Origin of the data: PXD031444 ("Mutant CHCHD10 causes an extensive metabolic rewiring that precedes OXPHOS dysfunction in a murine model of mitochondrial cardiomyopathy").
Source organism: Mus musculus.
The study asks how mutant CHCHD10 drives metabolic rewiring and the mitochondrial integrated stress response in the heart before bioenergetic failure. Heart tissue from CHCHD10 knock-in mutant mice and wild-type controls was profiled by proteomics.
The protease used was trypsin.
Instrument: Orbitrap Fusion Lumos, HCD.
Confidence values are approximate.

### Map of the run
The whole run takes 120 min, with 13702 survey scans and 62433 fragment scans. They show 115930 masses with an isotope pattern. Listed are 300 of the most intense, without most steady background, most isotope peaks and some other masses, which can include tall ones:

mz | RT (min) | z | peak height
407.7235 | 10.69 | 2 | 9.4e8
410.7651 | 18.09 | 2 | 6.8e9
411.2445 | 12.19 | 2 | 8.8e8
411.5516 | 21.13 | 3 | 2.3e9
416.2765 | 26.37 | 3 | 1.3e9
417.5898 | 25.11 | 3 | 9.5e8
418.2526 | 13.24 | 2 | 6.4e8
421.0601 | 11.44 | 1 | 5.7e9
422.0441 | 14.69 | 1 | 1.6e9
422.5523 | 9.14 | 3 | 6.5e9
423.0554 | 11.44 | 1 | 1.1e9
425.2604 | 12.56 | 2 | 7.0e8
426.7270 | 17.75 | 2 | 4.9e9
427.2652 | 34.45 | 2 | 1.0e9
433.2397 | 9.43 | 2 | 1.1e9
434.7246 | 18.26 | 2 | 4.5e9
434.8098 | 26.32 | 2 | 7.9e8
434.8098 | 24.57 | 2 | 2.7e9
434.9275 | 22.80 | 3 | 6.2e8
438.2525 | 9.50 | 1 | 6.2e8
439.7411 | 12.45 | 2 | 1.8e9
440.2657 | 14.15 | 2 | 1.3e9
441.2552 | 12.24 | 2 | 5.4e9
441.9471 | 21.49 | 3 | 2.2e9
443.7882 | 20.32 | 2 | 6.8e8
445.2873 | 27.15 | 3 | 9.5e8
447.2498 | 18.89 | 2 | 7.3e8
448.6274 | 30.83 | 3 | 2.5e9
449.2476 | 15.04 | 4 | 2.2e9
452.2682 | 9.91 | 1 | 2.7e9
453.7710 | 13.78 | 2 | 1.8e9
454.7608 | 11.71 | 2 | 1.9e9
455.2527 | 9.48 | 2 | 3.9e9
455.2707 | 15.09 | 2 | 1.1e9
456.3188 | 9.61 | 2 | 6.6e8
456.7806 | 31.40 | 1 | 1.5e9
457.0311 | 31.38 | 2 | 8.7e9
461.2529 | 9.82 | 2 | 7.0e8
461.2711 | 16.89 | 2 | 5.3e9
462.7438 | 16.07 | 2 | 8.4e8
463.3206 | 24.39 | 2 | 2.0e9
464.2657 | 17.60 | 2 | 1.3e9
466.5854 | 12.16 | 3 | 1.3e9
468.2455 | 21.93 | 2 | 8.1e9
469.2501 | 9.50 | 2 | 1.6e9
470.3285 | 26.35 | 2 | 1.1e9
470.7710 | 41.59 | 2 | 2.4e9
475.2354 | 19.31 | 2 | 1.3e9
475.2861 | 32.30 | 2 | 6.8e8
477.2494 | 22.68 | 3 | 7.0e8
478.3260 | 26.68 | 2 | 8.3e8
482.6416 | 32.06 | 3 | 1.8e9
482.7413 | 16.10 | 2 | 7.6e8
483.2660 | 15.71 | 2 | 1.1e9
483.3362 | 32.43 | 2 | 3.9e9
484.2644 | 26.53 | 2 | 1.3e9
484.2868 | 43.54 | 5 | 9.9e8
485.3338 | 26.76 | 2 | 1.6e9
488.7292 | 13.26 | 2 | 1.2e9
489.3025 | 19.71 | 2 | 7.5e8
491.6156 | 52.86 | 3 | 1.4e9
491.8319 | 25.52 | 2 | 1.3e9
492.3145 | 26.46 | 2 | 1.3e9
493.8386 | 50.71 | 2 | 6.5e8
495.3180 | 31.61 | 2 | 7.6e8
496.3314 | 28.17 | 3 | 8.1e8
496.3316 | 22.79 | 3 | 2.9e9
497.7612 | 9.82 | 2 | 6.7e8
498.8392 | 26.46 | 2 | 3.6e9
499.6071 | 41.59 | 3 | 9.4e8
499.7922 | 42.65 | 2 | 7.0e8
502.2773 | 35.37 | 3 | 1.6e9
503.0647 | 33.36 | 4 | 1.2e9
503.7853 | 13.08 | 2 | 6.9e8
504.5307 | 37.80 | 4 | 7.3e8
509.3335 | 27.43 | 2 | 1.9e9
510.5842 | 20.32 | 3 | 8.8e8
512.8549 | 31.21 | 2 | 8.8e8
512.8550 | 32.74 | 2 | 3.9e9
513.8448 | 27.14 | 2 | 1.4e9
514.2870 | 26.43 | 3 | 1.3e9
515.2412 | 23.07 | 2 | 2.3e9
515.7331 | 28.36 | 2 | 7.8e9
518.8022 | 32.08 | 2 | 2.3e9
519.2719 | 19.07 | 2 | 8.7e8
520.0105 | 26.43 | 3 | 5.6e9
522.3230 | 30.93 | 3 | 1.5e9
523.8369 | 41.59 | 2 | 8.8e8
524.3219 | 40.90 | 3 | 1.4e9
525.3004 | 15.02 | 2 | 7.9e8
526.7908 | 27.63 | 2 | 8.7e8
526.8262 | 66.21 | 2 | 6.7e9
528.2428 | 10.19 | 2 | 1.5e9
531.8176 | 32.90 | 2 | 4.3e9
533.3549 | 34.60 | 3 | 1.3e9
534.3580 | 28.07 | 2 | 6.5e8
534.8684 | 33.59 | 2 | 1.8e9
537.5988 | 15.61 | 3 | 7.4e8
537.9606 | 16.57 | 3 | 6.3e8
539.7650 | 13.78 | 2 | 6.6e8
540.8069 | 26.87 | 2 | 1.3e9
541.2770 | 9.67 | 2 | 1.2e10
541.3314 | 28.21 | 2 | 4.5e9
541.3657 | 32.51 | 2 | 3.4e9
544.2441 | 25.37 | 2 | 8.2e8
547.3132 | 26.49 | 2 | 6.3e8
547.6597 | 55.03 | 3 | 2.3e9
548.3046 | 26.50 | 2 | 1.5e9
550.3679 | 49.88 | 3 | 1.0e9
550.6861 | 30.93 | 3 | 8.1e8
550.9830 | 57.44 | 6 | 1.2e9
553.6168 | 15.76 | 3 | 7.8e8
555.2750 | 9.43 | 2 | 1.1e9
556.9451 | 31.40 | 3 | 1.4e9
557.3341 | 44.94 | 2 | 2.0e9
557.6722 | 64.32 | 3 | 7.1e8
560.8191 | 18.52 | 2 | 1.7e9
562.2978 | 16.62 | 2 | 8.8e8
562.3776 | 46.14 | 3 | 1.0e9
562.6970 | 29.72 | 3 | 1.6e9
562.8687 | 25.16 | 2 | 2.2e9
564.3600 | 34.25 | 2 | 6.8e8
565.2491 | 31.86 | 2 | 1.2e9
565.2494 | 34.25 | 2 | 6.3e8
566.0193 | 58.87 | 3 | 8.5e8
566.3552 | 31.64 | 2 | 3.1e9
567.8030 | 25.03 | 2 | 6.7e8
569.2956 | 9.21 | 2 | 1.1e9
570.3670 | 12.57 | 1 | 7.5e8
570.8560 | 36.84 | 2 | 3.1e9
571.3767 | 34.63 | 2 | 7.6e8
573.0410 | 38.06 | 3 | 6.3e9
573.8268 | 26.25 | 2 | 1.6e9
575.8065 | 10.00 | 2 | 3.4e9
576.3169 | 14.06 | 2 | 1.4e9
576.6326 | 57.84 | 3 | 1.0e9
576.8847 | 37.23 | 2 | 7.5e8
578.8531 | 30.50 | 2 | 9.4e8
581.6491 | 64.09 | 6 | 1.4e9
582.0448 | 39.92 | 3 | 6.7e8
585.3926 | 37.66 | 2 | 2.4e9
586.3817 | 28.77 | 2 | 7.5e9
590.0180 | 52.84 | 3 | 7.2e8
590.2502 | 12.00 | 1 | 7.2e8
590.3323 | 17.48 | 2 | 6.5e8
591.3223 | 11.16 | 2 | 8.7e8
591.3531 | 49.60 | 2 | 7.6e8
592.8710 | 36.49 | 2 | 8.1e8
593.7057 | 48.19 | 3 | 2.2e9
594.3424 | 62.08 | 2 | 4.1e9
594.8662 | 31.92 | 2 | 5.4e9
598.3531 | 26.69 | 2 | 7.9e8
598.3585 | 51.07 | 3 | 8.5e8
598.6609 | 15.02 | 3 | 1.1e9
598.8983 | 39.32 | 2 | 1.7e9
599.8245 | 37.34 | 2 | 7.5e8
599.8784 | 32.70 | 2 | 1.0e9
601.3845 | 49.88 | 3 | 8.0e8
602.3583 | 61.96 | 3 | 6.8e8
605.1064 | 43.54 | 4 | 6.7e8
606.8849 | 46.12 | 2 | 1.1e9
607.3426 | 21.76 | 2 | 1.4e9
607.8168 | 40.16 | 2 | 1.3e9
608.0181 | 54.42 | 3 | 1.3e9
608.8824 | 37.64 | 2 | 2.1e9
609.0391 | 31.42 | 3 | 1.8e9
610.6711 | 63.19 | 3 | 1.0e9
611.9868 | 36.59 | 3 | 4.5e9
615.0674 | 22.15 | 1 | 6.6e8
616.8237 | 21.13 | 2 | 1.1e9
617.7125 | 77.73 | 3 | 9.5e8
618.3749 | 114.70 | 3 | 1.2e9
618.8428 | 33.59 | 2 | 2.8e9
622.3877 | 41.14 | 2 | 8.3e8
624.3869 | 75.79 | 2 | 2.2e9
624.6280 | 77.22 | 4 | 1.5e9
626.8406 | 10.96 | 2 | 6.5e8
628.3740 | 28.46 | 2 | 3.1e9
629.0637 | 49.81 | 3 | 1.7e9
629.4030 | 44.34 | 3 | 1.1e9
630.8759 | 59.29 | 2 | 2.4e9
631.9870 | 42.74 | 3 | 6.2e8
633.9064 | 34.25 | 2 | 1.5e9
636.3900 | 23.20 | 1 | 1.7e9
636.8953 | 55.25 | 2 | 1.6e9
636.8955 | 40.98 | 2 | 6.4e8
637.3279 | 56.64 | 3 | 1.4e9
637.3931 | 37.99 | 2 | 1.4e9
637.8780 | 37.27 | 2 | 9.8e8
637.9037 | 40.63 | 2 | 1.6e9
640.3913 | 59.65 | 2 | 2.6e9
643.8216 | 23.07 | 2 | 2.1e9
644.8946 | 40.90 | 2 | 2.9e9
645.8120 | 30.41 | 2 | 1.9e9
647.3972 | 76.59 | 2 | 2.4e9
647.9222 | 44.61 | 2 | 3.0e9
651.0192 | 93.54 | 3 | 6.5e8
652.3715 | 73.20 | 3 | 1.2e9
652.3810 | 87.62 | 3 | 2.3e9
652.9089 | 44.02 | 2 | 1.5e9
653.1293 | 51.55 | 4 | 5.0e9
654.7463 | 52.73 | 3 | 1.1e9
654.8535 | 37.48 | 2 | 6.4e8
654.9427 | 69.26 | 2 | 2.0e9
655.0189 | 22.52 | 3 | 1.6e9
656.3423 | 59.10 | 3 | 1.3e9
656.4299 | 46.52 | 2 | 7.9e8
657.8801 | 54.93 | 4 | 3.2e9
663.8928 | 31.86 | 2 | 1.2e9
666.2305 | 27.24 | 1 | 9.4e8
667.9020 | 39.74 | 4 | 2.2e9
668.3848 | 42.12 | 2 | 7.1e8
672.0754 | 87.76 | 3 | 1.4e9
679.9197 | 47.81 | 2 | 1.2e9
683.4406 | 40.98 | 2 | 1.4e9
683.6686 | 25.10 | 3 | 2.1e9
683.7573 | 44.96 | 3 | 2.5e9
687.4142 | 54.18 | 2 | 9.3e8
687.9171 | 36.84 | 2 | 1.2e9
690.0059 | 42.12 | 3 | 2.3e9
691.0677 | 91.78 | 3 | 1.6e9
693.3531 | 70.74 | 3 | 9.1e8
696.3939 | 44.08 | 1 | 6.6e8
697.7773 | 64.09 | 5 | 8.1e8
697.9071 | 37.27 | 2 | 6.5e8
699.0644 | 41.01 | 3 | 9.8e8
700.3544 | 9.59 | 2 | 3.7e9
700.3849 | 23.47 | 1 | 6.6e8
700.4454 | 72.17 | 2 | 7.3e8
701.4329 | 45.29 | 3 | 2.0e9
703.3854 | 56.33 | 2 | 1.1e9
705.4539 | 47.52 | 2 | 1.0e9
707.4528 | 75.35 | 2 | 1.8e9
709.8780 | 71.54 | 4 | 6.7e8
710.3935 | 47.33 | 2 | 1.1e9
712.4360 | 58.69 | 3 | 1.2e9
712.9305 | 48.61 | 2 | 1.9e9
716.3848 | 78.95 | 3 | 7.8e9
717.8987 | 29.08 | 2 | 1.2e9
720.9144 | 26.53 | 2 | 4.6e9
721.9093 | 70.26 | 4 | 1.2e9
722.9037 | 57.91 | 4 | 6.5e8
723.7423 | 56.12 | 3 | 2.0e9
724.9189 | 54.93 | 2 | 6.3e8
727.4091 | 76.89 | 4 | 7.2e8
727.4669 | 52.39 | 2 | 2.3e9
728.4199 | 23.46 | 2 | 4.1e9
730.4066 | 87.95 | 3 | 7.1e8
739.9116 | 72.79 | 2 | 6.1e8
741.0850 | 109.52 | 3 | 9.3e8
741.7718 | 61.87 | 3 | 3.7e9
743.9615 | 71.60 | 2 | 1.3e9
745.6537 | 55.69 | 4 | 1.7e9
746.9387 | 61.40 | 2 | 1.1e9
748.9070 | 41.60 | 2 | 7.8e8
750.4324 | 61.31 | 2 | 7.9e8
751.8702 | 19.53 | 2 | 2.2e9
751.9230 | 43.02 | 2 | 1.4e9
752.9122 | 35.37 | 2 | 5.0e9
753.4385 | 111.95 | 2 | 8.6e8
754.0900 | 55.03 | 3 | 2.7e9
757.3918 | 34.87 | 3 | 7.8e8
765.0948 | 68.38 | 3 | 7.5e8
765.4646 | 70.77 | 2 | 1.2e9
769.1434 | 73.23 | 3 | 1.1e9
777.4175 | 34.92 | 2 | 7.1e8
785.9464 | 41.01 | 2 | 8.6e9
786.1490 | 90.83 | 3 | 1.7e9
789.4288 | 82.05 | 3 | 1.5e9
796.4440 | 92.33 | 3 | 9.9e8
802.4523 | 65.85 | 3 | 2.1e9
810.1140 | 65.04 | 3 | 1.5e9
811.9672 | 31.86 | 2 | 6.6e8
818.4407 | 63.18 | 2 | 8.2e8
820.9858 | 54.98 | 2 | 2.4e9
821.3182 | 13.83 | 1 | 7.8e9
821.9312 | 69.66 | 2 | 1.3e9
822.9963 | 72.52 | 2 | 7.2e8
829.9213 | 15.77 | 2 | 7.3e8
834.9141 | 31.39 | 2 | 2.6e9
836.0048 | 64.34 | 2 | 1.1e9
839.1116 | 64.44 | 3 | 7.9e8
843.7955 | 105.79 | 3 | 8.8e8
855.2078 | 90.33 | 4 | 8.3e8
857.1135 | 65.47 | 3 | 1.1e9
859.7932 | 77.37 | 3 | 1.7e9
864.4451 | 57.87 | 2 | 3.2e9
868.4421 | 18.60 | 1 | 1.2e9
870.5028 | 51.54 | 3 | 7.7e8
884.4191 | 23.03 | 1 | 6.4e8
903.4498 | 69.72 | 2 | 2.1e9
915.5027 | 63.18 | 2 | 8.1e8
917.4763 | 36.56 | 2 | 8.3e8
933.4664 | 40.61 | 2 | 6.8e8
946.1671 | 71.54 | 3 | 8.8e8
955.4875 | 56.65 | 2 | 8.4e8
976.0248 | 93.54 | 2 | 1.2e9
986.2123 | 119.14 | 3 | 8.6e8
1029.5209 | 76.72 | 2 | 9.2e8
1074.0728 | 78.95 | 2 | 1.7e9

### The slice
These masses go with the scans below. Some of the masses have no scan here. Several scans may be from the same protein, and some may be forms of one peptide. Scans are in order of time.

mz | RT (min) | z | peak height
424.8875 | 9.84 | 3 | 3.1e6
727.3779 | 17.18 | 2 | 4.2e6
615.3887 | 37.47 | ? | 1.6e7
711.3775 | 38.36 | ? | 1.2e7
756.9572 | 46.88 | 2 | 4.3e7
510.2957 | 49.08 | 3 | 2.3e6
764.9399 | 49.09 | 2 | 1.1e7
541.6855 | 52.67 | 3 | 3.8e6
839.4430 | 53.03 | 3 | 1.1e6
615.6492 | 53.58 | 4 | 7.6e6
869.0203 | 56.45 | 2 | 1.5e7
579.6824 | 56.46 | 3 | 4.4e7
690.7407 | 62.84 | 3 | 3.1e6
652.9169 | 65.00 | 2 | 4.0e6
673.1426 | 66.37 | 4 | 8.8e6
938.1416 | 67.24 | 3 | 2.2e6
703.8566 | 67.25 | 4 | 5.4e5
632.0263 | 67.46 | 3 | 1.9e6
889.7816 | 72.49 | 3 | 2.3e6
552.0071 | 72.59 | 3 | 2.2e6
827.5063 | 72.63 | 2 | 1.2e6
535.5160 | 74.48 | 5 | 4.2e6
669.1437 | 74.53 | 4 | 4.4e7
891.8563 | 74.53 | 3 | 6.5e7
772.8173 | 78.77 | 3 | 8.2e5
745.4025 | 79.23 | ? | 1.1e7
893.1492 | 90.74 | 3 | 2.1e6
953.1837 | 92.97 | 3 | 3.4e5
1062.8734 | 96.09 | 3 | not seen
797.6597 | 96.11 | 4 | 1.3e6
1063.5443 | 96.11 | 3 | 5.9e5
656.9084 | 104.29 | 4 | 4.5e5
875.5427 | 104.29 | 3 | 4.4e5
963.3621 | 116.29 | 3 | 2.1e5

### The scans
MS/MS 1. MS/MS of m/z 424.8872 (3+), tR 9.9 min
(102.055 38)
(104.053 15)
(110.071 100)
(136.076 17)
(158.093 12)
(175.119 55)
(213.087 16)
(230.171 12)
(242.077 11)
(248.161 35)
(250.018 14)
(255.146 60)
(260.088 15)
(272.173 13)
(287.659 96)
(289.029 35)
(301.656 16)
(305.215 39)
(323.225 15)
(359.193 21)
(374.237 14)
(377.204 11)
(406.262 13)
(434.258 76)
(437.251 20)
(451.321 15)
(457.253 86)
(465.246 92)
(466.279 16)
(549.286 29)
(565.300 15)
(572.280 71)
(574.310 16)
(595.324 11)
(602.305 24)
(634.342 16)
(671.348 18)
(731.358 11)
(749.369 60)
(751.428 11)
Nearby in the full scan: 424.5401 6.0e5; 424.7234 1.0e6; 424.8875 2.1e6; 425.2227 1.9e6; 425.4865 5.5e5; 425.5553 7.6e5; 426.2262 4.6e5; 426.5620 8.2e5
Peak assignments:
y1 +R: 175.12
y2 +P: 272.17
y5 +GGA: 457.25
y6 +D: 572.28
y7 +V: 671.35
b1 +[TMTpro]-C[Carbamidomethyl]: 465.25
b2 +H: 602.31
b2^2: 301.66
y1-NH3: 158.09
y2-NH3: 255.15
a1: 437.25
a2: 574.31
immonium H: 110.07
cleaved tag: 305.22
Likeliest peptide: [TMTpro]-C[Carbamidomethyl]HVDGGAPR (99%)

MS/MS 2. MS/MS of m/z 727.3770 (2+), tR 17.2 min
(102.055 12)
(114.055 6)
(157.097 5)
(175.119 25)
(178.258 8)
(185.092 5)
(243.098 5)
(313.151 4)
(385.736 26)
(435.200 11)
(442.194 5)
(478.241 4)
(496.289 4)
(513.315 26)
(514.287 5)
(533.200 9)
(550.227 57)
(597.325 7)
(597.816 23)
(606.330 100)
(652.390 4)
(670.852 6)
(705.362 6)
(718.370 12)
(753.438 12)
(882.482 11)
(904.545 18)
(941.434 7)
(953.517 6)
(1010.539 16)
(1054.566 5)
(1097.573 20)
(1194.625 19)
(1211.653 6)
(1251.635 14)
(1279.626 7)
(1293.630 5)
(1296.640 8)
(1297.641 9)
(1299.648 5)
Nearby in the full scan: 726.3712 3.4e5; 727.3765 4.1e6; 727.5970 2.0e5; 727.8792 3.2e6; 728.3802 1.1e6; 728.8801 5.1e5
Peak assignments:
y1 +R: 175.12
y4 +PQI: 513.32
y6^2 +TR: 385.74
y9^2 +GAE: 514.29
y11 +PS: 1211.65
y11^2: 606.33
y12^2 +E: 670.85
b1 +[Acetyl]-A: 114.06
b2 +E: 243.10
b9: 941.43
b12 +PQI: 1279.63
y4-NH3: 496.29
y5-NH3: 652.39
y6-NH3: 753.44
y7-NH3: 882.48
y8-NH3: 953.52
y9-NH3: 1010.54
y10-NH3: 1097.57
y11-NH3: 1194.63
y11-H2O^2: 597.33
y11-NH3^2: 597.82
a12: 1251.64
parent-H2O^2: 718.37
internal PS-CO: 157.10
internal PS: 185.09
internal PSGA: 313.15
internal PSGAE: 442.19
immonium E: 102.06
Likeliest peptide: [Acetyl]-AEPSGAETRPQIR (99%)

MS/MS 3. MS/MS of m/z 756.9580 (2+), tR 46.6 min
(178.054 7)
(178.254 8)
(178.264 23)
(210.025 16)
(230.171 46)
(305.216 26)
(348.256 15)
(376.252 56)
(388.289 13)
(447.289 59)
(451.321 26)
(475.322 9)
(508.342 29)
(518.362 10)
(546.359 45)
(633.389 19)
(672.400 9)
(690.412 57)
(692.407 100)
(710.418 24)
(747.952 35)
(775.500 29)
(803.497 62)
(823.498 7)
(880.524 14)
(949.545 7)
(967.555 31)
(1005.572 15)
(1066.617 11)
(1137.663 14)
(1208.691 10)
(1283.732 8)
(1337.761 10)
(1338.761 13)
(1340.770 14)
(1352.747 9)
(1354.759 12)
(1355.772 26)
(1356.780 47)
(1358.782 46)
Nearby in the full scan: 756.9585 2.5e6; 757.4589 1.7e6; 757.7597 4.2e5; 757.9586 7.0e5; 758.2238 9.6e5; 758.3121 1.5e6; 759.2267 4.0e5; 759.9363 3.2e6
Peak assignments:
y1 +K[TMTpro]: 451.32
y4 +RSE: 823.50
y6 +SR: 1066.62
y7 +A: 1137.66
b1 +[TMTpro]-A: 376.25
b2 +A: 447.29
a1: 348.26
parent-H2O^2: 747.95
cleaved tag: 305.22
Likeliest peptide: [TMTpro]-AASRRSEK[TMTpro] (55%)

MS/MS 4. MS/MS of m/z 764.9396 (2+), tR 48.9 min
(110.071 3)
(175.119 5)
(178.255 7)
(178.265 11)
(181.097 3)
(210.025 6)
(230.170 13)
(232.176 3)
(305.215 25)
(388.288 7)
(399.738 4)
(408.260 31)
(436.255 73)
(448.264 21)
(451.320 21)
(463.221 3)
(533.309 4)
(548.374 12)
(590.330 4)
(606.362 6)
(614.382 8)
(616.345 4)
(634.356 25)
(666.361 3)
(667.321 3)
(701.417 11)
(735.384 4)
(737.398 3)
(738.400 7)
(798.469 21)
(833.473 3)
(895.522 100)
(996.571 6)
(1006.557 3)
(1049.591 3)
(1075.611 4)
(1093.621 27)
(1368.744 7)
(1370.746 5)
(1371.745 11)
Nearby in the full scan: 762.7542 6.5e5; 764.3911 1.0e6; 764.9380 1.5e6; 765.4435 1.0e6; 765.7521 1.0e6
Peak assignments:
y1 +K[TMTpro]: 451.32
y2 +Y: 614.38
y3 +S: 701.42
y4 +P: 798.47
y4^2: 399.74
y5 +P: 895.52
y5^2: 448.26
y6 +T: 996.57
y7 +P: 1093.62
b1 +[TMTpro]-M: 436.26
b2 +P: 533.31
b3 +T: 634.36
y7-H2O: 1075.61
b3-H2O: 616.35
a1: 408.26
a3: 606.36
cleaved tag: 305.22
Likeliest peptide: [TMTpro]-MPTPPSYK[TMTpro] (99%)

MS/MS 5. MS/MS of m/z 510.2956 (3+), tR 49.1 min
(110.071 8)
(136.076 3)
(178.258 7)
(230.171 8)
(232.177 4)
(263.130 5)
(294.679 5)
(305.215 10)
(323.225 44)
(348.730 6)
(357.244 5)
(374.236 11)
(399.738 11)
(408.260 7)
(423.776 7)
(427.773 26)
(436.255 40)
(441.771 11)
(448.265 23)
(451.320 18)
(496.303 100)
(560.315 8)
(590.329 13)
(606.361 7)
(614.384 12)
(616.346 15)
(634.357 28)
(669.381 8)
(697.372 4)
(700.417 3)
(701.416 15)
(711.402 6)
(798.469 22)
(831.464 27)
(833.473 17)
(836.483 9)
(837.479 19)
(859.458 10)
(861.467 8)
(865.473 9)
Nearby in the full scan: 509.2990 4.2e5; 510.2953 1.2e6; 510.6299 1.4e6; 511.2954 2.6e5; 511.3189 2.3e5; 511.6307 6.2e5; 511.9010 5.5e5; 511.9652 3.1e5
The same neutral mass as scan 4, at another charge and at about the same time. Shared peaks include that scan's b1, b3, y1, y2, y3, y4, y4^2 and y5^2.
Peak assignments:
y1 +K[TMTpro]: 451.32
y2 +Y: 614.38
y3 +S: 701.42
y4 +P: 798.47
y4^2: 399.74
y5^2 +P: 448.27
b1 +[TMTpro]-M: 436.26
b3 +PT: 634.36
b3-H2O: 616.35
a1: 408.26
a3: 606.36
immonium Y: 136.08
cleaved tag: 305.22
Likeliest peptide: [TMTpro]-MPTPPSYK[TMTpro] (99%)

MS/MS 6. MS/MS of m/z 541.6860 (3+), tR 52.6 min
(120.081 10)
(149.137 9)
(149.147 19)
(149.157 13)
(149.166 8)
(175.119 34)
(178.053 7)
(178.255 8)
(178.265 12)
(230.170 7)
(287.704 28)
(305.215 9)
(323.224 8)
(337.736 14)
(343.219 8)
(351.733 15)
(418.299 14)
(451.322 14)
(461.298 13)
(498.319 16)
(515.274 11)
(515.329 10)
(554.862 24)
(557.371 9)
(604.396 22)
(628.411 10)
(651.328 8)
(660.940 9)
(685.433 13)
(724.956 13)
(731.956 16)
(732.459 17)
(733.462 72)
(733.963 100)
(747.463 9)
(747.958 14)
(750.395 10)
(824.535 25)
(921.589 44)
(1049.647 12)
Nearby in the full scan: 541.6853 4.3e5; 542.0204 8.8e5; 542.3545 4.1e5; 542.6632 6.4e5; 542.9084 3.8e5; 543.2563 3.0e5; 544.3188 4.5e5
Peak assignments:
y1 +R: 175.12
y4 +VLQ: 515.33
y5 +I: 628.41
y7 +PV: 824.54
y8 +P: 921.59
y8^2: 461.30
y9 +Q: 1049.65
b1 +[TMTpro]-L: 418.30
b2^2 +R: 287.70
b3^2 +Q: 351.73
b6^2 +PPV: 498.32
b7^2 +I: 554.86
b8^2 +V: 604.40
b9^2 +L: 660.94
b2-NH3: 557.37
b3-NH3: 685.43
b3-NH3^2: 343.22
cleaved tag: 305.22
Likeliest peptide: [TMTpro]-LRQPPVIVLQR (99%)

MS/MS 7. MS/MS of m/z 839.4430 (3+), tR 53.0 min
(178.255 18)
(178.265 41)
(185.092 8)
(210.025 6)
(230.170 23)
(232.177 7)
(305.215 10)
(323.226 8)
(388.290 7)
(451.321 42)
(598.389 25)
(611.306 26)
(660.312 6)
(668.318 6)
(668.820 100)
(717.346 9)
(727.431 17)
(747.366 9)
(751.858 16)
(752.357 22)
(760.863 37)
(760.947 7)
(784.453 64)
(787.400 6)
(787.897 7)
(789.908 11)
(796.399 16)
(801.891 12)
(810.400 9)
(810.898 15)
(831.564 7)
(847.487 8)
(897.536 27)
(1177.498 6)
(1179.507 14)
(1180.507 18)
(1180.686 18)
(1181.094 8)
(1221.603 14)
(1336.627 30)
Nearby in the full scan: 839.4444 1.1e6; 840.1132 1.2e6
Peak assignments:
y1 +K[TMTpro]: 451.32
y2 +F: 598.39
y3 +E: 727.43
y4 +G: 784.45
y5 +I: 897.54
y8 +PSV: 1180.69
b8: 1221.60
b8^2: 611.31
b9 +D: 1336.63
b9^2: 668.82
b10^2 +P: 717.35
b11^2 +S: 760.86
b12^2 +V: 810.40
b9-NH3^2: 660.31
b11-H2O^2: 751.86
internal PS: 185.09
cleaved tag: 305.22
b11-H2O^2 M+1: 752.36
b12^2 M+1: 810.90
Likeliest peptide: [TMTpro]-GRTQEETDDPSVIGEFK[TMTpro] (99%)

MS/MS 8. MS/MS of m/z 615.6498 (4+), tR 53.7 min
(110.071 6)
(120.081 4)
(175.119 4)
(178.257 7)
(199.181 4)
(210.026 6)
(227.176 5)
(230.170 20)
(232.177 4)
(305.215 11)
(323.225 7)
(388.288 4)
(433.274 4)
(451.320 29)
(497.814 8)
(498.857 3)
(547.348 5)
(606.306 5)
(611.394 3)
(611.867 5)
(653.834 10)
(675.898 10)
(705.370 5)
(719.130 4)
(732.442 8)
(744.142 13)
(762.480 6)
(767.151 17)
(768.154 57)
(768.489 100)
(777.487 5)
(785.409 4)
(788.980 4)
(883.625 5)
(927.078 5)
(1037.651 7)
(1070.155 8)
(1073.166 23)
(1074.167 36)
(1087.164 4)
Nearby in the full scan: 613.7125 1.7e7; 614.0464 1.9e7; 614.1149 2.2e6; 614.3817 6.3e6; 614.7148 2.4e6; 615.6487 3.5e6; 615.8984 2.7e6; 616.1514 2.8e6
Peak assignments:
y1 +K[TMTpro]: 451.32
y2 +K[TMTpro]: 883.63
y3^2 +I: 498.86
b1 +[TMTpro]-Q: 433.27
b3^2 +K[TMTpro]E: 497.81
b4^2 +V: 547.35
b5^2 +E: 611.87
b6^2 +Q: 675.90
b7^2 +L: 732.44
b8^2 +I: 788.98
parent-NH3^4: 611.39
cleaved tag: 305.22
Likeliest peptide: [TMTpro]-QK[TMTpro]EVEQLIK[TMTpro]K[TMTpro] (99%)

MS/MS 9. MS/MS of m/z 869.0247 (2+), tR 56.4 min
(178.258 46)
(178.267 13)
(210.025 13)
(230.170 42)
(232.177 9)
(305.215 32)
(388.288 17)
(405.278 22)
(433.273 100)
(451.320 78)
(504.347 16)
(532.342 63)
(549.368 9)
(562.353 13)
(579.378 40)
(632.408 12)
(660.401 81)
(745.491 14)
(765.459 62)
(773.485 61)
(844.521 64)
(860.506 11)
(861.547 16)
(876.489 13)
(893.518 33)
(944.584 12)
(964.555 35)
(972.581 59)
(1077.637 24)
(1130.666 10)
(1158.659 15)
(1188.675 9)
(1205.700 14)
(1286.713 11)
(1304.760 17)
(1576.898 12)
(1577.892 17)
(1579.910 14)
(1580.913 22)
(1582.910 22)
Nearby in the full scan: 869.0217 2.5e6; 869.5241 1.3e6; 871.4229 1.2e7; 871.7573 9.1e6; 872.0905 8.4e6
Peak assignments:
y1 +K[TMTpro]: 451.32
y2 +Q: 579.38
y3 +W: 765.46
y4 +Q: 893.52
y5 +A: 964.56
y6 +L: 1077.64
y7 +Q: 1205.70
y8 +V: 1304.76
b1 +[TMTpro]-Q: 433.27
b2 +V: 532.34
b3 +Q: 660.40
b4 +L: 773.49
b5 +A: 844.52
b6 +Q: 972.58
b7 +W: 1158.66
b8 +Q: 1286.71
y2-NH3: 562.35
y4-NH3: 876.49
y7-NH3: 1188.68
a1: 405.28
a2: 504.35
a3: 632.41
a4: 745.49
a6: 944.58
a7: 1130.67
parent-NH3^2: 860.51
cleaved tag: 305.22
Likeliest peptide: [TMTpro]-QVQLAQWQK[TMTpro] (99%)

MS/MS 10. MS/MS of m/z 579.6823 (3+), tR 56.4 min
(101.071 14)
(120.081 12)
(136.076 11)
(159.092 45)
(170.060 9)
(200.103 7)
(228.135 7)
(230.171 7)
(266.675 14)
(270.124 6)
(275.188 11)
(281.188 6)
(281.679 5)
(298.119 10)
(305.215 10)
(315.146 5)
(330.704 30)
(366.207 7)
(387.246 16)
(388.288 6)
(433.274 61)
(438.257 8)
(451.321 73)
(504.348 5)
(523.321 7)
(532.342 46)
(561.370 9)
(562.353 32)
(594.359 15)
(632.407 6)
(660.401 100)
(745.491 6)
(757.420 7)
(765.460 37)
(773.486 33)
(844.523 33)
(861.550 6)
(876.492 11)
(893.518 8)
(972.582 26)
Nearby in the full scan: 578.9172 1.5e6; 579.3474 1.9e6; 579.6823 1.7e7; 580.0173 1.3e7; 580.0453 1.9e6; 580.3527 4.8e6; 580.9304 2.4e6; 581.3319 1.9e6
Same neutral mass as scan 9, in a different charge state and at about the same time. The peaks in common include that scan's b2, b3, b4, b5, b6, y1, y3 and y4.
Peak assignments:
y1 +K[TMTpro]: 451.32
y3 +WQ: 765.46
y4 +Q: 893.52
b1 +[TMTpro]-Q: 433.27
b2 +V: 532.34
b3 +Q: 660.40
b4 +L: 773.49
b5 +A: 844.52
b6 +Q: 972.58
y2-H2O: 561.37
y2-NH3: 562.35
y2-NH3^2: 281.68
y4-NH3: 876.49
a2: 504.35
a3: 632.41
a4: 745.49
internal AQ: 200.10
internal VQ: 228.14
internal QW: 315.15
immonium Q: 101.07
immonium W: 159.09
cleaved tag: 305.22
Likeliest peptide: [TMTpro]-QVQLAQWQK[TMTpro] (99%)

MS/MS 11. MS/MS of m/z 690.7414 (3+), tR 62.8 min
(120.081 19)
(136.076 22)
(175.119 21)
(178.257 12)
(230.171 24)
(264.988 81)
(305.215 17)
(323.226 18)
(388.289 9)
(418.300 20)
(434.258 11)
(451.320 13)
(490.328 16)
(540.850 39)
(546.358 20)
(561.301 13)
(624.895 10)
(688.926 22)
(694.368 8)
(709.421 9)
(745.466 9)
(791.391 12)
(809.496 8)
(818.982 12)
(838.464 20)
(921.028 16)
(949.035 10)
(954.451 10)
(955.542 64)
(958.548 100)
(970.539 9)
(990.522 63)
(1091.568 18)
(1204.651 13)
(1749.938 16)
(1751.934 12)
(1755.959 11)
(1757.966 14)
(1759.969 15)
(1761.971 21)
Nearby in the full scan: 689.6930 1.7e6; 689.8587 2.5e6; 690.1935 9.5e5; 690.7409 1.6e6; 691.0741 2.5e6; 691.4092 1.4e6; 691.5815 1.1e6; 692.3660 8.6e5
Peak assignments:
y1 +R: 175.12
y5: 694.37
y8 +PAQ: 990.52
y9 +T: 1091.57
y10 +L: 1204.65
y11^2 +K[TMTpro]: 818.98
b1 +[TMTpro]-E: 434.26
b3^2 +K[TMTpro]L: 490.33
b4^2 +T: 540.85
b6^2 +PA: 624.90
b7^2 +Q: 688.93
b8^2 +L: 745.47
b9^2 +Q: 809.50
immonium F: 120.08
cleaved tag: 305.22
Likeliest peptide: [TMTpro]-EK[TMTpro]LTPAQLQFMR (99%)

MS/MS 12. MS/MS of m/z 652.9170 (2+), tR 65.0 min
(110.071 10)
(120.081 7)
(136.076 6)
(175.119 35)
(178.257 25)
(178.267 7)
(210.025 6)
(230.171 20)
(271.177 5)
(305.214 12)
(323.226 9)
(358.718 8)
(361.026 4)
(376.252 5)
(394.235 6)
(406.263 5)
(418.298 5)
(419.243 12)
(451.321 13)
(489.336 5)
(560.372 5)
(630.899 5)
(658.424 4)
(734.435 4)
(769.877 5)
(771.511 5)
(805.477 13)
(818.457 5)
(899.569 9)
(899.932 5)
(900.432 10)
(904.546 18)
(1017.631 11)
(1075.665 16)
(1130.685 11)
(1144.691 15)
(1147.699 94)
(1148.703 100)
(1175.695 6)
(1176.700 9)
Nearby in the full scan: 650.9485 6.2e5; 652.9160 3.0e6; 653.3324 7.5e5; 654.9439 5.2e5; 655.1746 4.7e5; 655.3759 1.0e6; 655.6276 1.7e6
Peak assignments:
y1 +R: 175.12
y6: 658.42
y7 +L: 771.51
y8 +Q: 899.57
b1 +[TMTpro]-T: 406.26
b4 +QLS: 734.44
b5 +A: 805.48
b6 +V: 904.55
b7 +L: 1017.63
y2-NH3: 271.18
cleaved tag: 305.21
Likeliest peptide: [TMTpro]-TQLSAVLLR (99%)

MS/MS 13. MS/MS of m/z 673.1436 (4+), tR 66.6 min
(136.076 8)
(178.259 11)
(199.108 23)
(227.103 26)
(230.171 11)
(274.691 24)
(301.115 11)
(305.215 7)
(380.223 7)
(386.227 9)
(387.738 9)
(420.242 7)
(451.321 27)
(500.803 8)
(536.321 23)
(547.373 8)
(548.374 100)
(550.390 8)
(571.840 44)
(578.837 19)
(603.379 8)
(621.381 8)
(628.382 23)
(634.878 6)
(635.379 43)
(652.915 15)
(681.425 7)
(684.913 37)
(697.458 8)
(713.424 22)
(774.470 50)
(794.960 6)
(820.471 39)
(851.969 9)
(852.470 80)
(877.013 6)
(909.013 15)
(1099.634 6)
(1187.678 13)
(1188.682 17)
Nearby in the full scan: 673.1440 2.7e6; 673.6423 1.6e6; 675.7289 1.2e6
Peak assignments:
y1 +K[TMTpro]: 451.32
y2 +P: 548.37
y2^2: 274.69
y4 +PE: 774.47
y4^2: 387.74
b5^2: 578.84
b6^2 +L: 635.38
b7^2 +V: 684.91
b8^2 +G: 713.42
b9^2 +Y: 794.96
b10^2 +D: 852.47
b11^2 +L: 909.01
internal PE-CO: 199.11
internal PE: 227.10
immonium Y: 136.08
cleaved tag: 305.22
Likeliest peptide: [TMTpro]-K[TMTpro]GM[Oxidation]NTLVGYDLVPEPK[TMTpro] (99%)

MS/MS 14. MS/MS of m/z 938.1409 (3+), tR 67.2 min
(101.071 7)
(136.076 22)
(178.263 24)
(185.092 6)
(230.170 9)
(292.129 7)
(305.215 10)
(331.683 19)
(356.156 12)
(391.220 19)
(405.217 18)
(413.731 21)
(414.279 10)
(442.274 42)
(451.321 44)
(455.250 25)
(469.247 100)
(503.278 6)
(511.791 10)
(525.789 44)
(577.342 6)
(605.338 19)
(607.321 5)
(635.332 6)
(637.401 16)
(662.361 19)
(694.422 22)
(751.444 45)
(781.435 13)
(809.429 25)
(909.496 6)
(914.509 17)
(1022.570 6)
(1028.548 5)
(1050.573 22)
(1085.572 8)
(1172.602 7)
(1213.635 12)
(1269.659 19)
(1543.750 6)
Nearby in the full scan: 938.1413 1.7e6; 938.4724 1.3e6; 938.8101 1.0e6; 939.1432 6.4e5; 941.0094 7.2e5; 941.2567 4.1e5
Peak assignments:
y1 +K[TMTpro]: 451.32
y2 +W: 637.40
y3 +G: 694.42
y4 +G: 751.44
y5 +Y: 914.51
y6 +N: 1028.55
y7 +G: 1085.57
y8 +S: 1172.60
y9 +P: 1269.66
y9^2: 635.33
b1 +[TMTpro]-H: 442.27
b2 +Y: 605.34
b3 +G: 662.36
b3^2: 331.68
b4 +F: 809.43
b4^2: 405.22
b5^2 +Q: 469.25
b6 +L: 1050.57
b6^2: 525.79
b7 +Y: 1213.64
b7^2: 607.32
b10 +QSD: 1543.75
a1: 414.28
a2: 577.34
a4: 781.44
a6: 1022.57
internal PS: 185.09
internal YQ: 292.13
internal PSGN: 356.16
immonium Q: 101.07
immonium Y: 136.08
cleaved tag: 305.22
Likeliest peptide: [TMTpro]-HYGFQLYQSDPSGNYGGWK[TMTpro] (99%)

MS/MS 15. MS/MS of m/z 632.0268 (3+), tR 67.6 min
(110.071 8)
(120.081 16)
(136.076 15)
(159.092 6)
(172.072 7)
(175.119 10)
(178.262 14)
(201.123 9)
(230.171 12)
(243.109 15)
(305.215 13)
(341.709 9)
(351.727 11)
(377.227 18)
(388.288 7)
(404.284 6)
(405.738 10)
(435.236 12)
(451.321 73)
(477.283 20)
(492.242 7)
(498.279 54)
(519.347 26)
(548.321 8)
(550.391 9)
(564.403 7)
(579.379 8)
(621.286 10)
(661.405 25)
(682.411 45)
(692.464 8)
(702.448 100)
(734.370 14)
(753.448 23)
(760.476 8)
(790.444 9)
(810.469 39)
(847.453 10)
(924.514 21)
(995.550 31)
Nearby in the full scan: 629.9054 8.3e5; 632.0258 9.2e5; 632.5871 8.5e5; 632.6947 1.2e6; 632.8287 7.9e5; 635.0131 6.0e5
Peak assignments: nothing assigned
Likeliest peptide: unidentified

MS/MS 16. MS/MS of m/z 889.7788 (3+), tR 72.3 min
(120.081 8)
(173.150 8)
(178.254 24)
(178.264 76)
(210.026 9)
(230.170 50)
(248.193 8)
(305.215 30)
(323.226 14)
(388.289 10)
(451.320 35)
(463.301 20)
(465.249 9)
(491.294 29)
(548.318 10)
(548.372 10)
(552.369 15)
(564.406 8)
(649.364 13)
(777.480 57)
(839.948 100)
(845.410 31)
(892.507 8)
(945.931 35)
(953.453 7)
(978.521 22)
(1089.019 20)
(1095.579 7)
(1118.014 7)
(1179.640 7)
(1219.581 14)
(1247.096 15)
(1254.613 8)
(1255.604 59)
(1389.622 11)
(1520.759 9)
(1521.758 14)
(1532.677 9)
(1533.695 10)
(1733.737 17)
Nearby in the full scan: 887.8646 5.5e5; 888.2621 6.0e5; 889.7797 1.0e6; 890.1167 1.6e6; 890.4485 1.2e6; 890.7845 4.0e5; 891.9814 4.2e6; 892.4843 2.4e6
Peak assignments: nothing assigned
Likeliest peptide: unassigned

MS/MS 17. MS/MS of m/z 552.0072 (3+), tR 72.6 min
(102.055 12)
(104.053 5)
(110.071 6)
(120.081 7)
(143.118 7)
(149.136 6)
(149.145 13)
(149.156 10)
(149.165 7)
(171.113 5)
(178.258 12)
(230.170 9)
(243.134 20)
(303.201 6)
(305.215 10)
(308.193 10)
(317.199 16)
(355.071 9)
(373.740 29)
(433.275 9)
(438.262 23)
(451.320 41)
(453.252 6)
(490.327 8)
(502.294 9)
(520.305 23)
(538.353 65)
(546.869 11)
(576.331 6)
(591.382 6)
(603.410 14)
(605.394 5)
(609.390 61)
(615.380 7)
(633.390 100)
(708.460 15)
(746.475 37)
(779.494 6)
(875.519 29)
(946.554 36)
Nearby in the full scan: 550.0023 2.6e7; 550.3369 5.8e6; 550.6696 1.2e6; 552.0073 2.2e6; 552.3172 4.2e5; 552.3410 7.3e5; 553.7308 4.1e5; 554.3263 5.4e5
Peak assignments:
y1 +K[TMTpro]: 451.32
y2 +S: 538.35
y3 +A: 609.39
y4 +V: 708.46
y5 +A: 779.49
b1 +[TMTpro]-Q: 433.28
b2 +S: 520.31
b3 +L: 633.39
b4 +L: 746.48
b5 +E: 875.52
b6 +A: 946.55
y3-H2O: 591.38
b2-H2O: 502.29
b3-H2O: 615.38
a3: 605.39
internal AV-CO: 143.12
internal AV: 171.11
internal LE: 243.13
immonium E: 102.06
cleaved tag: 305.22
Likeliest peptide: [TMTpro]-QSLLEAVASK[TMTpro] (99%)

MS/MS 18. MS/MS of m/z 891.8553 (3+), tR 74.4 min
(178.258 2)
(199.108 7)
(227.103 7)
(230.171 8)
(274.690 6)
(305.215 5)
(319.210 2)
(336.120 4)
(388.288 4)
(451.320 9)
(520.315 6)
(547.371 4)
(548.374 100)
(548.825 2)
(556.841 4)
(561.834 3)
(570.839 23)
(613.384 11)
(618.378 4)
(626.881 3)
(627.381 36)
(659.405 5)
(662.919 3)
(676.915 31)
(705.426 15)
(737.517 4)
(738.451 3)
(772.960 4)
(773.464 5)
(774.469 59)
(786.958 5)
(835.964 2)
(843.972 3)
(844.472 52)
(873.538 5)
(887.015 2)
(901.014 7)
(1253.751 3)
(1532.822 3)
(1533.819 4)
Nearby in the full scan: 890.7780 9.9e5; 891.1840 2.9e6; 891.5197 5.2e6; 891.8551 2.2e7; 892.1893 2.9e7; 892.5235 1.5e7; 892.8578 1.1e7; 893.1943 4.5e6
Relative to scan 13, this peptide measures about 16.00 Da lighter. The peaks in common include scan 13's y1, y2, y2^2 and y4. Shifted by that mass, divided by the ion's charge: scan 13's b5^2 to 570.84, b6^2 to 627.38, b7^2 to 676.92, b8^2 to 705.43, b9^2 to 786.96.
Peak assignments:
y1 +K[TMTpro]: 451.32
y2 +P: 548.37
y2^2: 274.69
y4 +PE: 774.47
y5 +V: 873.54
b1 +[TMTpro]-K[TMTpro]: 737.52
b4^2 +GMN: 520.32
b5^2 +T: 570.84
b6 +L: 1253.75
b6^2: 627.38
b7^2 +V: 676.92
b8^2 +G: 705.43
b9^2 +Y: 786.96
b10^2 +D: 844.47
b11^2 +L: 901.01
y3-H2O: 659.41
b5-H2O^2: 561.83
b6-H2O^2: 618.38
b10-NH3^2: 835.96
internal PE-CO: 199.11
internal PE: 227.10
internal GYD: 336.12
cleaved tag: 305.22
Likeliest peptide: [TMTpro]-K[TMTpro]GMNTLVGYDLVPEPK[TMTpro] (99%)

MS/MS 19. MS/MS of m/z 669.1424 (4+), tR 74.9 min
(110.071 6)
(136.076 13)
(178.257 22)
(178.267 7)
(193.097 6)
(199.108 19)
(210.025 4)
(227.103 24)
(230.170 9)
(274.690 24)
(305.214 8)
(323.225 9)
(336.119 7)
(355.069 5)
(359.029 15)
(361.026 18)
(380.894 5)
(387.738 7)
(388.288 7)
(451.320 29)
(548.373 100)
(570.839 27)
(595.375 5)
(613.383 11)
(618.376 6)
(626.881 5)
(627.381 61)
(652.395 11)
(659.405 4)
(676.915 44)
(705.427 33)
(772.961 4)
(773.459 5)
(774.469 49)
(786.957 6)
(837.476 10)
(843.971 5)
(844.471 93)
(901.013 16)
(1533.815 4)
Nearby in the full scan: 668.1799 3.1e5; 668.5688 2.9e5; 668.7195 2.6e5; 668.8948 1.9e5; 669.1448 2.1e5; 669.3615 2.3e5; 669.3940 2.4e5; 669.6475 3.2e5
Same neutral mass as scan 18, at another charge. Recurring here: that scan's b8^2, b9^2, b10^2, b11^2, y1, y2, y2^2 and y4.
Peak assignments:
y1 +K[TMTpro]: 451.32
y2 +P: 548.37
y2^2: 274.69
y4 +PE: 774.47
y4^2: 387.74
b5^2: 570.84
b6^2 +L: 627.38
b7^2 +V: 676.92
b8^2 +G: 705.43
b9^2 +Y: 786.96
b10^2 +D: 844.47
b11^2 +L: 901.01
y3-H2O: 659.41
b6-H2O^2: 618.38
internal PE-CO: 199.11
internal PE: 227.10
internal GYD: 336.12
immonium Y: 136.08
cleaved tag: 305.21
Likeliest peptide: [TMTpro]-K[TMTpro]GMNTLVGYDLVPEPK[TMTpro] (99%)

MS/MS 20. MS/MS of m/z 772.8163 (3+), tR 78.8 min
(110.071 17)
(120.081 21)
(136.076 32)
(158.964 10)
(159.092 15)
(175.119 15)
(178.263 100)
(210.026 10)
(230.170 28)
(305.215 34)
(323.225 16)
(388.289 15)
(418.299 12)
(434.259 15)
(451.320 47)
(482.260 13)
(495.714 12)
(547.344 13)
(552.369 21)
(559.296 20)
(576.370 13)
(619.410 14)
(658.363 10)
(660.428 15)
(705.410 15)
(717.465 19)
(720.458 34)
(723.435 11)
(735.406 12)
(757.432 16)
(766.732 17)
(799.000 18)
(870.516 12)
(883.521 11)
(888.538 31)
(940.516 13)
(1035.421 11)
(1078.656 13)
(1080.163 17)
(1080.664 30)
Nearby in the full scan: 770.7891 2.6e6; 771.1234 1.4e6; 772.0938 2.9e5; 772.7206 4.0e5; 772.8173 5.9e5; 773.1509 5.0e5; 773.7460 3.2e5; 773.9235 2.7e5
Peak assignments:
y1 +K[TMTpro]: 451.32
y2 +T: 552.37
y4 +PA: 720.46
y5 +Y: 883.52
b1 +[TMTpro]-E: 434.26
b2 +L: 547.34
b3 +I: 660.43
b5 +LD: 888.54
b7^2 +IK[TMTpro]: 717.47
b8^2 +Y: 799.00
immonium Y: 136.08
cleaved tag: 305.22
Likeliest peptide: [TMTpro]-ELILDIK[TMTpro]YPATK[TMTpro] (99%)

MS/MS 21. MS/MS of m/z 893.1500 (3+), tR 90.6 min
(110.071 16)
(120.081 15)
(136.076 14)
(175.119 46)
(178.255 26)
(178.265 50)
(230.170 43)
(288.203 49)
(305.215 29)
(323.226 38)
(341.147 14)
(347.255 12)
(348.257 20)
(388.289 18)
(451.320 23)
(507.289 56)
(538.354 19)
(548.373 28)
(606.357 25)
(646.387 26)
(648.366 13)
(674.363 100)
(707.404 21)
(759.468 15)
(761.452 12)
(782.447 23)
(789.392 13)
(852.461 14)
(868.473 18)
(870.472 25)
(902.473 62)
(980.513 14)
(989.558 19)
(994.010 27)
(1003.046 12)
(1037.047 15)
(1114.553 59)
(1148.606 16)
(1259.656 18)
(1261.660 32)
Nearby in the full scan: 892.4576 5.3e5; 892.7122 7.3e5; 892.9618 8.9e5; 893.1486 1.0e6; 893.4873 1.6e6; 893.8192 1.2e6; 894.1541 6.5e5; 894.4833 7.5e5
Peak assignments:
y1 +R: 175.12
y2 +L: 288.20
y5 +AWE: 674.36
y6 +D: 789.39
y7 +I: 902.47
y9 +PD: 1114.55
b1 +[TMTpro]-W[Oxidation]: 507.29
b2 +V: 606.36
b3 +T: 707.40
b4 +Y: 870.47
b7^2 +FNK[TMTpro]: 782.45
b4-H2O: 852.46
immonium F: 120.08
immonium Y: 136.08
cleaved tag: 305.22
Likeliest peptide: [TMTpro]-W[Oxidation]VTYFNK[TMTpro]PDIDAWELR (90%)

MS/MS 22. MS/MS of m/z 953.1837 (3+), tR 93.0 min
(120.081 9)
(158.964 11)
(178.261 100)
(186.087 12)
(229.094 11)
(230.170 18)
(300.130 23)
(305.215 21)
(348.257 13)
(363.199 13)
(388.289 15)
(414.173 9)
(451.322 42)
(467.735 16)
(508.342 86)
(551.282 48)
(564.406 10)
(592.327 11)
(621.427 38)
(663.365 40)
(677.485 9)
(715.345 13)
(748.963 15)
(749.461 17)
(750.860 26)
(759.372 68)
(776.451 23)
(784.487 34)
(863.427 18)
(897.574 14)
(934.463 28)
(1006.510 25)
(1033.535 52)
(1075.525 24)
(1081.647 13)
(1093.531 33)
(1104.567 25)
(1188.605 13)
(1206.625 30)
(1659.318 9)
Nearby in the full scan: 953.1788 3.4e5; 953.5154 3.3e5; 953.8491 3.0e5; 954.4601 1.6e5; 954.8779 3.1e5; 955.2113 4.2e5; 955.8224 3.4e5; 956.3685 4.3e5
Peak assignments:
y1 +K[TMTpro]: 451.32
y2 +G: 508.34
y3 +L: 621.43
y4 +Y: 784.49
y5 +L: 897.57
b2 +[TMTpro]-MD: 551.28
b5 +PTN: 863.43
b6 +A: 934.46
b7 +V: 1033.54
b8 +A: 1104.57
internal ANN: 300.13
internal ANNN: 414.17
cleaved tag: 305.22
Likeliest peptide: [TMTpro]-MDPTNAVANNNAAVC[Carbamidomethyl]LLYLGK[TMTpro] (99%)

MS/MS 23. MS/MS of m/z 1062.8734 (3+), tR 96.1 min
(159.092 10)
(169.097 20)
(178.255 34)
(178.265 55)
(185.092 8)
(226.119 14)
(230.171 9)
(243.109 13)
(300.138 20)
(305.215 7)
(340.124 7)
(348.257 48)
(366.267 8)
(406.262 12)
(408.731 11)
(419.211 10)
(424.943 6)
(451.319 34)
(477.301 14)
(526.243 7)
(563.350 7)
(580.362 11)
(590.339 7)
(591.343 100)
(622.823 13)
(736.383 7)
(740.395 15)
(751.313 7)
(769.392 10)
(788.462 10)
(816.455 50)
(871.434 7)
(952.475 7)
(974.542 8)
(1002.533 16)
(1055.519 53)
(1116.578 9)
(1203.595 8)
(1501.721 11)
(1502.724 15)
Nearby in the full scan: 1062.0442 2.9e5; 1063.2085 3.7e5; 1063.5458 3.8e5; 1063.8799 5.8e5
Peak assignments:
y1 +K[TMTpro]: 451.32
y2 +E: 580.36
y3 +C[Carbamidomethyl]: 740.40
y4 +M: 871.43
y6 +PS: 1055.52
y10: 1501.72
b1 +[TMTpro]-T: 406.26
b2 +A: 477.30
b3 +N: 591.34
b5 +PQ: 816.46
b6 +W: 1002.53
b7 +N: 1116.58
a3: 563.35
a5: 788.46
a6: 974.54
internal PA: 169.10
internal PS: 185.09
internal PQ: 226.12
internal NQ: 243.11
internal PAM: 300.14
internal NPQW: 526.24
immonium W: 159.09
cleaved tag: 305.22
y10 M+1: 1502.72
Likeliest peptide: [TMTpro]-TANPQWNQNITLPAMFPSMC[Carbamidomethyl]EK[TMTpro] (99%)

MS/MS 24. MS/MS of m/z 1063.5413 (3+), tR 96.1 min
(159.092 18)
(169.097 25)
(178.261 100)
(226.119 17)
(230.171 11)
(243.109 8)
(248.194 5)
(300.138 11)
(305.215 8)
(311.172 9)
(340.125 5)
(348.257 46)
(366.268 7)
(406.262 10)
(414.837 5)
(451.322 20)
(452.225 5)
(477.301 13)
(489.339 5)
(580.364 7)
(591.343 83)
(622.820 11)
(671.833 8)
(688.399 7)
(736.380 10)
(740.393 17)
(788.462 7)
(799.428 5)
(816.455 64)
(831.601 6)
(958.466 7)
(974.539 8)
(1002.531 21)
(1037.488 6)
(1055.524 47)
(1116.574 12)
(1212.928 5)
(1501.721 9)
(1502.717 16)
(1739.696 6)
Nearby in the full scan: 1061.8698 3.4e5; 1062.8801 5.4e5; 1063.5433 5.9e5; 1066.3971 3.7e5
Peak assignments:
y1 +K[TMTpro]: 451.32
y2 +E: 580.36
y3 +C[Carbamidomethyl]: 740.39
y5 +SM: 958.47
y6 +P: 1055.52
y10: 1501.72
b1 +[TMTpro]-T: 406.26
b2 +A: 477.30
b3 +N: 591.34
b4 +P: 688.40
b5 +Q: 816.46
b6 +W: 1002.53
b7 +N: 1116.57
b5-NH3: 799.43
a5: 788.46
a6: 974.54
internal PA: 169.10
internal PQ: 226.12
internal NQ: 243.11
internal PAM: 300.14
immonium W: 159.09
cleaved tag: 305.22
y10 M+1: 1502.72
Likeliest peptide: [TMTpro]-TANPQWNQNITLPAMFPSMC[Carbamidomethyl]EK[TMTpro] as its M+2 isotope (95%); or [TMTpro]-TANPQWNQN[Deamidated]ITLPAMFPSMC[Carbamidomethyl]EK[TMTpro] as its M+1 isotope (5%)

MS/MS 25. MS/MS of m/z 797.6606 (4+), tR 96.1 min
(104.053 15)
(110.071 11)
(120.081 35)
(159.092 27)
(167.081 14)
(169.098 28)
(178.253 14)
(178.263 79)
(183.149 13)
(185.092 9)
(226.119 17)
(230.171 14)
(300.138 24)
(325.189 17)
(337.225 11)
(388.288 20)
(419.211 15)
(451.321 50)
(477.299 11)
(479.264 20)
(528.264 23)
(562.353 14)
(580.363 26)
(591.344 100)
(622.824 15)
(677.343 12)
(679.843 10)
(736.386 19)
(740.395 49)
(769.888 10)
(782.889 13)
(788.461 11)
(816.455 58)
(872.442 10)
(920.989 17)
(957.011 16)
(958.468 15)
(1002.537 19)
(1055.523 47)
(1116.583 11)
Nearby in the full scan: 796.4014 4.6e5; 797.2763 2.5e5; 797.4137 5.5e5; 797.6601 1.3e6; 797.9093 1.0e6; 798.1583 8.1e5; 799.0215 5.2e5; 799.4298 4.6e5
Peak assignments:
y1 +K[TMTpro]: 451.32
y2 +E: 580.36
y3 +C[Carbamidomethyl]: 740.40
y5 +SM: 958.47
y6 +P: 1055.52
y6^2: 528.26
b2 +[TMTpro]-TA: 477.30
b3 +N: 591.34
b5 +PQ: 816.46
b6 +W: 1002.54
b7 +N: 1116.58
y2-H2O: 562.35
a5: 788.46
internal PS-H2O: 167.08
internal PA: 169.10
internal PS: 185.09
internal PQ: 226.12
internal PAM: 300.14
immonium M: 104.05
immonium F: 120.08
immonium W: 159.09
Likeliest peptide: [TMTpro]-TANPQWNQNITLPAMFPSMC[Carbamidomethyl]EK[TMTpro] as its M+1 isotope (90%)

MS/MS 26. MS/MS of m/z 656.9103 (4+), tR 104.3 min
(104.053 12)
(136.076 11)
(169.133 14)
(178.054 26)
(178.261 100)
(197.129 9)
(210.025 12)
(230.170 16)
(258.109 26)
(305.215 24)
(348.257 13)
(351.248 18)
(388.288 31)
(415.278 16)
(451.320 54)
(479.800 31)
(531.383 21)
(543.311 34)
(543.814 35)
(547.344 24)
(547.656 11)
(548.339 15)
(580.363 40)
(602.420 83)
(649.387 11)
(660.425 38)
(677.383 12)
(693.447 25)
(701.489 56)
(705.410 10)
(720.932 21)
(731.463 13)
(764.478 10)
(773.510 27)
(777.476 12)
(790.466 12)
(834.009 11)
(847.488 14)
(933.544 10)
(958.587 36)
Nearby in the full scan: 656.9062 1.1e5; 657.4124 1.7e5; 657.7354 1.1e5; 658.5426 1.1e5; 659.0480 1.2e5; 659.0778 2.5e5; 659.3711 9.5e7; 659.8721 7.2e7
Peak assignments:
y1 +K[TMTpro]: 451.32
y2 +E: 580.36
y3 +L: 693.45
y4 +A: 764.48
y7^2 +DK[TMTpro]E: 720.93
y8^2 +L: 777.48
y9^2 +L: 834.01
b2 +[TMTpro]-LL: 531.38
b3 +A: 602.42
b4 +V: 701.49
b6 +QE: 958.59
internal DK[TMTpro]E: 677.38
internal LDK[TMTpro]E: 790.47
cleaved tag: 305.22
Likeliest peptide: [TMTpro]-LLAVQELLDK[TMTpro]EALEK[TMTpro] (99%)

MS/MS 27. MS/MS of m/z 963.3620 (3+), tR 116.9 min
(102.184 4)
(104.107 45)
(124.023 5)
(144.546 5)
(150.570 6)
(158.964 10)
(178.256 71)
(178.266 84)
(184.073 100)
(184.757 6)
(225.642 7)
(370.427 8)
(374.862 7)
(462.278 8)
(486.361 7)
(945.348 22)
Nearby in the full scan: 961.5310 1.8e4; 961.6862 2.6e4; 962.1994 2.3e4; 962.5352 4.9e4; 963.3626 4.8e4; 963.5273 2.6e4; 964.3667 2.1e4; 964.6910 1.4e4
Peak assignments: nothing assigned
Likeliest peptide: unknown

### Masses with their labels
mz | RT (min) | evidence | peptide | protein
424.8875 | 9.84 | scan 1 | [TMTpro]-C[Carbamidomethyl]HVDGGAPR | Icam1
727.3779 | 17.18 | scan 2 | [Acetyl]-AEPSGAETRPQIR | Ubqln4
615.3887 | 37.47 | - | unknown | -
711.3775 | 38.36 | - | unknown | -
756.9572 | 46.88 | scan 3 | [TMTpro]-AASRRSEK[TMTpro] (uncertain) | Htra1, if the peptide is right
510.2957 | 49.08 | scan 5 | [TMTpro]-MPTPPSYK[TMTpro] | Tkt
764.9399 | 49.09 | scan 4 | [TMTpro]-MPTPPSYK[TMTpro] | Tkt
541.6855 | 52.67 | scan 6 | [TMTpro]-LRQPPVIVLQR | Htra1
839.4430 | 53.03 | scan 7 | [TMTpro]-GRTQEETDDPSVIGEFK[TMTpro] | Dysf
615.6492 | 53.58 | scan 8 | [TMTpro]-QK[TMTpro]EVEQLIK[TMTpro]K[TMTpro] | Psma4
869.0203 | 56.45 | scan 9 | [TMTpro]-QVQLAQWQK[TMTpro] | Coa3
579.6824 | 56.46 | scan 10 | [TMTpro]-QVQLAQWQK[TMTpro] | Coa3
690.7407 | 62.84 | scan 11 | [TMTpro]-EK[TMTpro]LTPAQLQFMR | Coa3
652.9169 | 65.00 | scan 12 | [TMTpro]-TQLSAVLLR | Icam1
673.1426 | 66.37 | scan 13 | [TMTpro]-K[TMTpro]GM[Oxidation]NTLVGYDLVPEPK[TMTpro] | Cox5a
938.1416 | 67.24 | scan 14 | [TMTpro]-HYGFQLYQSDPSGNYGGWK[TMTpro] | Psma4
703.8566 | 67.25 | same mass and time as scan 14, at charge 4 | [TMTpro]-HYGFQLYQSDPSGNYGGWK[TMTpro] | Psma4
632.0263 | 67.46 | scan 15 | unknown | -
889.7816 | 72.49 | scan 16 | unknown | -
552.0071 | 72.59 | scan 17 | [TMTpro]-QSLLEAVASK[TMTpro] | Trappc12
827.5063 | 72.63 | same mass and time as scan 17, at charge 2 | [TMTpro]-QSLLEAVASK[TMTpro] | Trappc12
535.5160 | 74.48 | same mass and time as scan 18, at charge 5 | [TMTpro]-K[TMTpro]GMNTLVGYDLVPEPK[TMTpro] | Cox5a
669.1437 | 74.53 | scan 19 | [TMTpro]-K[TMTpro]GMNTLVGYDLVPEPK[TMTpro] | Cox5a
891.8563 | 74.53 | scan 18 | [TMTpro]-K[TMTpro]GMNTLVGYDLVPEPK[TMTpro] | Cox5a
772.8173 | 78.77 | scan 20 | [TMTpro]-ELILDIK[TMTpro]YPATK[TMTpro] | Rab3gap2
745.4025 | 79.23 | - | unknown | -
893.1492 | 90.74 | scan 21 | [TMTpro]-W[Oxidation]VTYFNK[TMTpro]PDIDAWELR | Cox5a
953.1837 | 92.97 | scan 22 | [TMTpro]-MDPTNAVANNNAAVC[Carbamidomethyl]LLYLGK[TMTpro] | Trappc12
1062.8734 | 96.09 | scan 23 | [TMTpro]-TANPQWNQNITLPAMFPSMC[Carbamidomethyl]EK[TMTpro] | Dysf
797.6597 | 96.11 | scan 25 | [TMTpro]-TANPQWNQNITLPAMFPSMC[Carbamidomethyl]EK[TMTpro] as its M+1 isotope | Dysf
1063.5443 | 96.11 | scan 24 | [TMTpro]-TANPQWNQNITLPAMFPSMC[Carbamidomethyl]EK[TMTpro] as its M+2 isotope | Dysf
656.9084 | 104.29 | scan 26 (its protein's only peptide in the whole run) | [TMTpro]-LLAVQELLDK[TMTpro]EALEK[TMTpro] | Eepd1 (rests on one peptide)
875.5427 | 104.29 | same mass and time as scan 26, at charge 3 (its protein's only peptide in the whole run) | [TMTpro]-LLAVQELLDK[TMTpro]EALEK[TMTpro] | Eepd1 (rests on one peptide)
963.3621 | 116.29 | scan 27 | unknown | -

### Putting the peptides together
- Scans 1 and 12: 2 peptides of Intercellular adhesion molecule 1 (Icam1, P13597). These scans cover residues 134-151 of its 537 residues.
- Scans 7, 23, 24 and 25: 2 peptides of Dysferlin (Dysf, Q9ESD7). These scans cover residues 439-460 and 1540-1556 of its 2090 residues.
- Scans 8 and 14: 2 peptides of Proteasome subunit alpha type-4 (Psma4, Q9R1P0). These scans cover residues 142-160 and 230-239 of its 261 residues.
- Scans 9, 10 and 11: 2 peptides of Cytochrome c oxidase assembly factor 3 homolog, mitochondrial (Coa3, Q9D2R6). These scans cover residues 28-48 of its 108 residues.
- Scans 13, 18, 19 and 21: 2 peptides of Cytochrome c oxidase subunit 5A, mitochondrial (Cox5a, P12787). These scans cover residues 52-83 of its 146 residues.
- Scans 17 and 22: 2 peptides of Trafficking protein particle complex subunit 12 (Trappc12, Q8K2L8). These scans cover residues 711-731 and 775-784 of its 797 residues.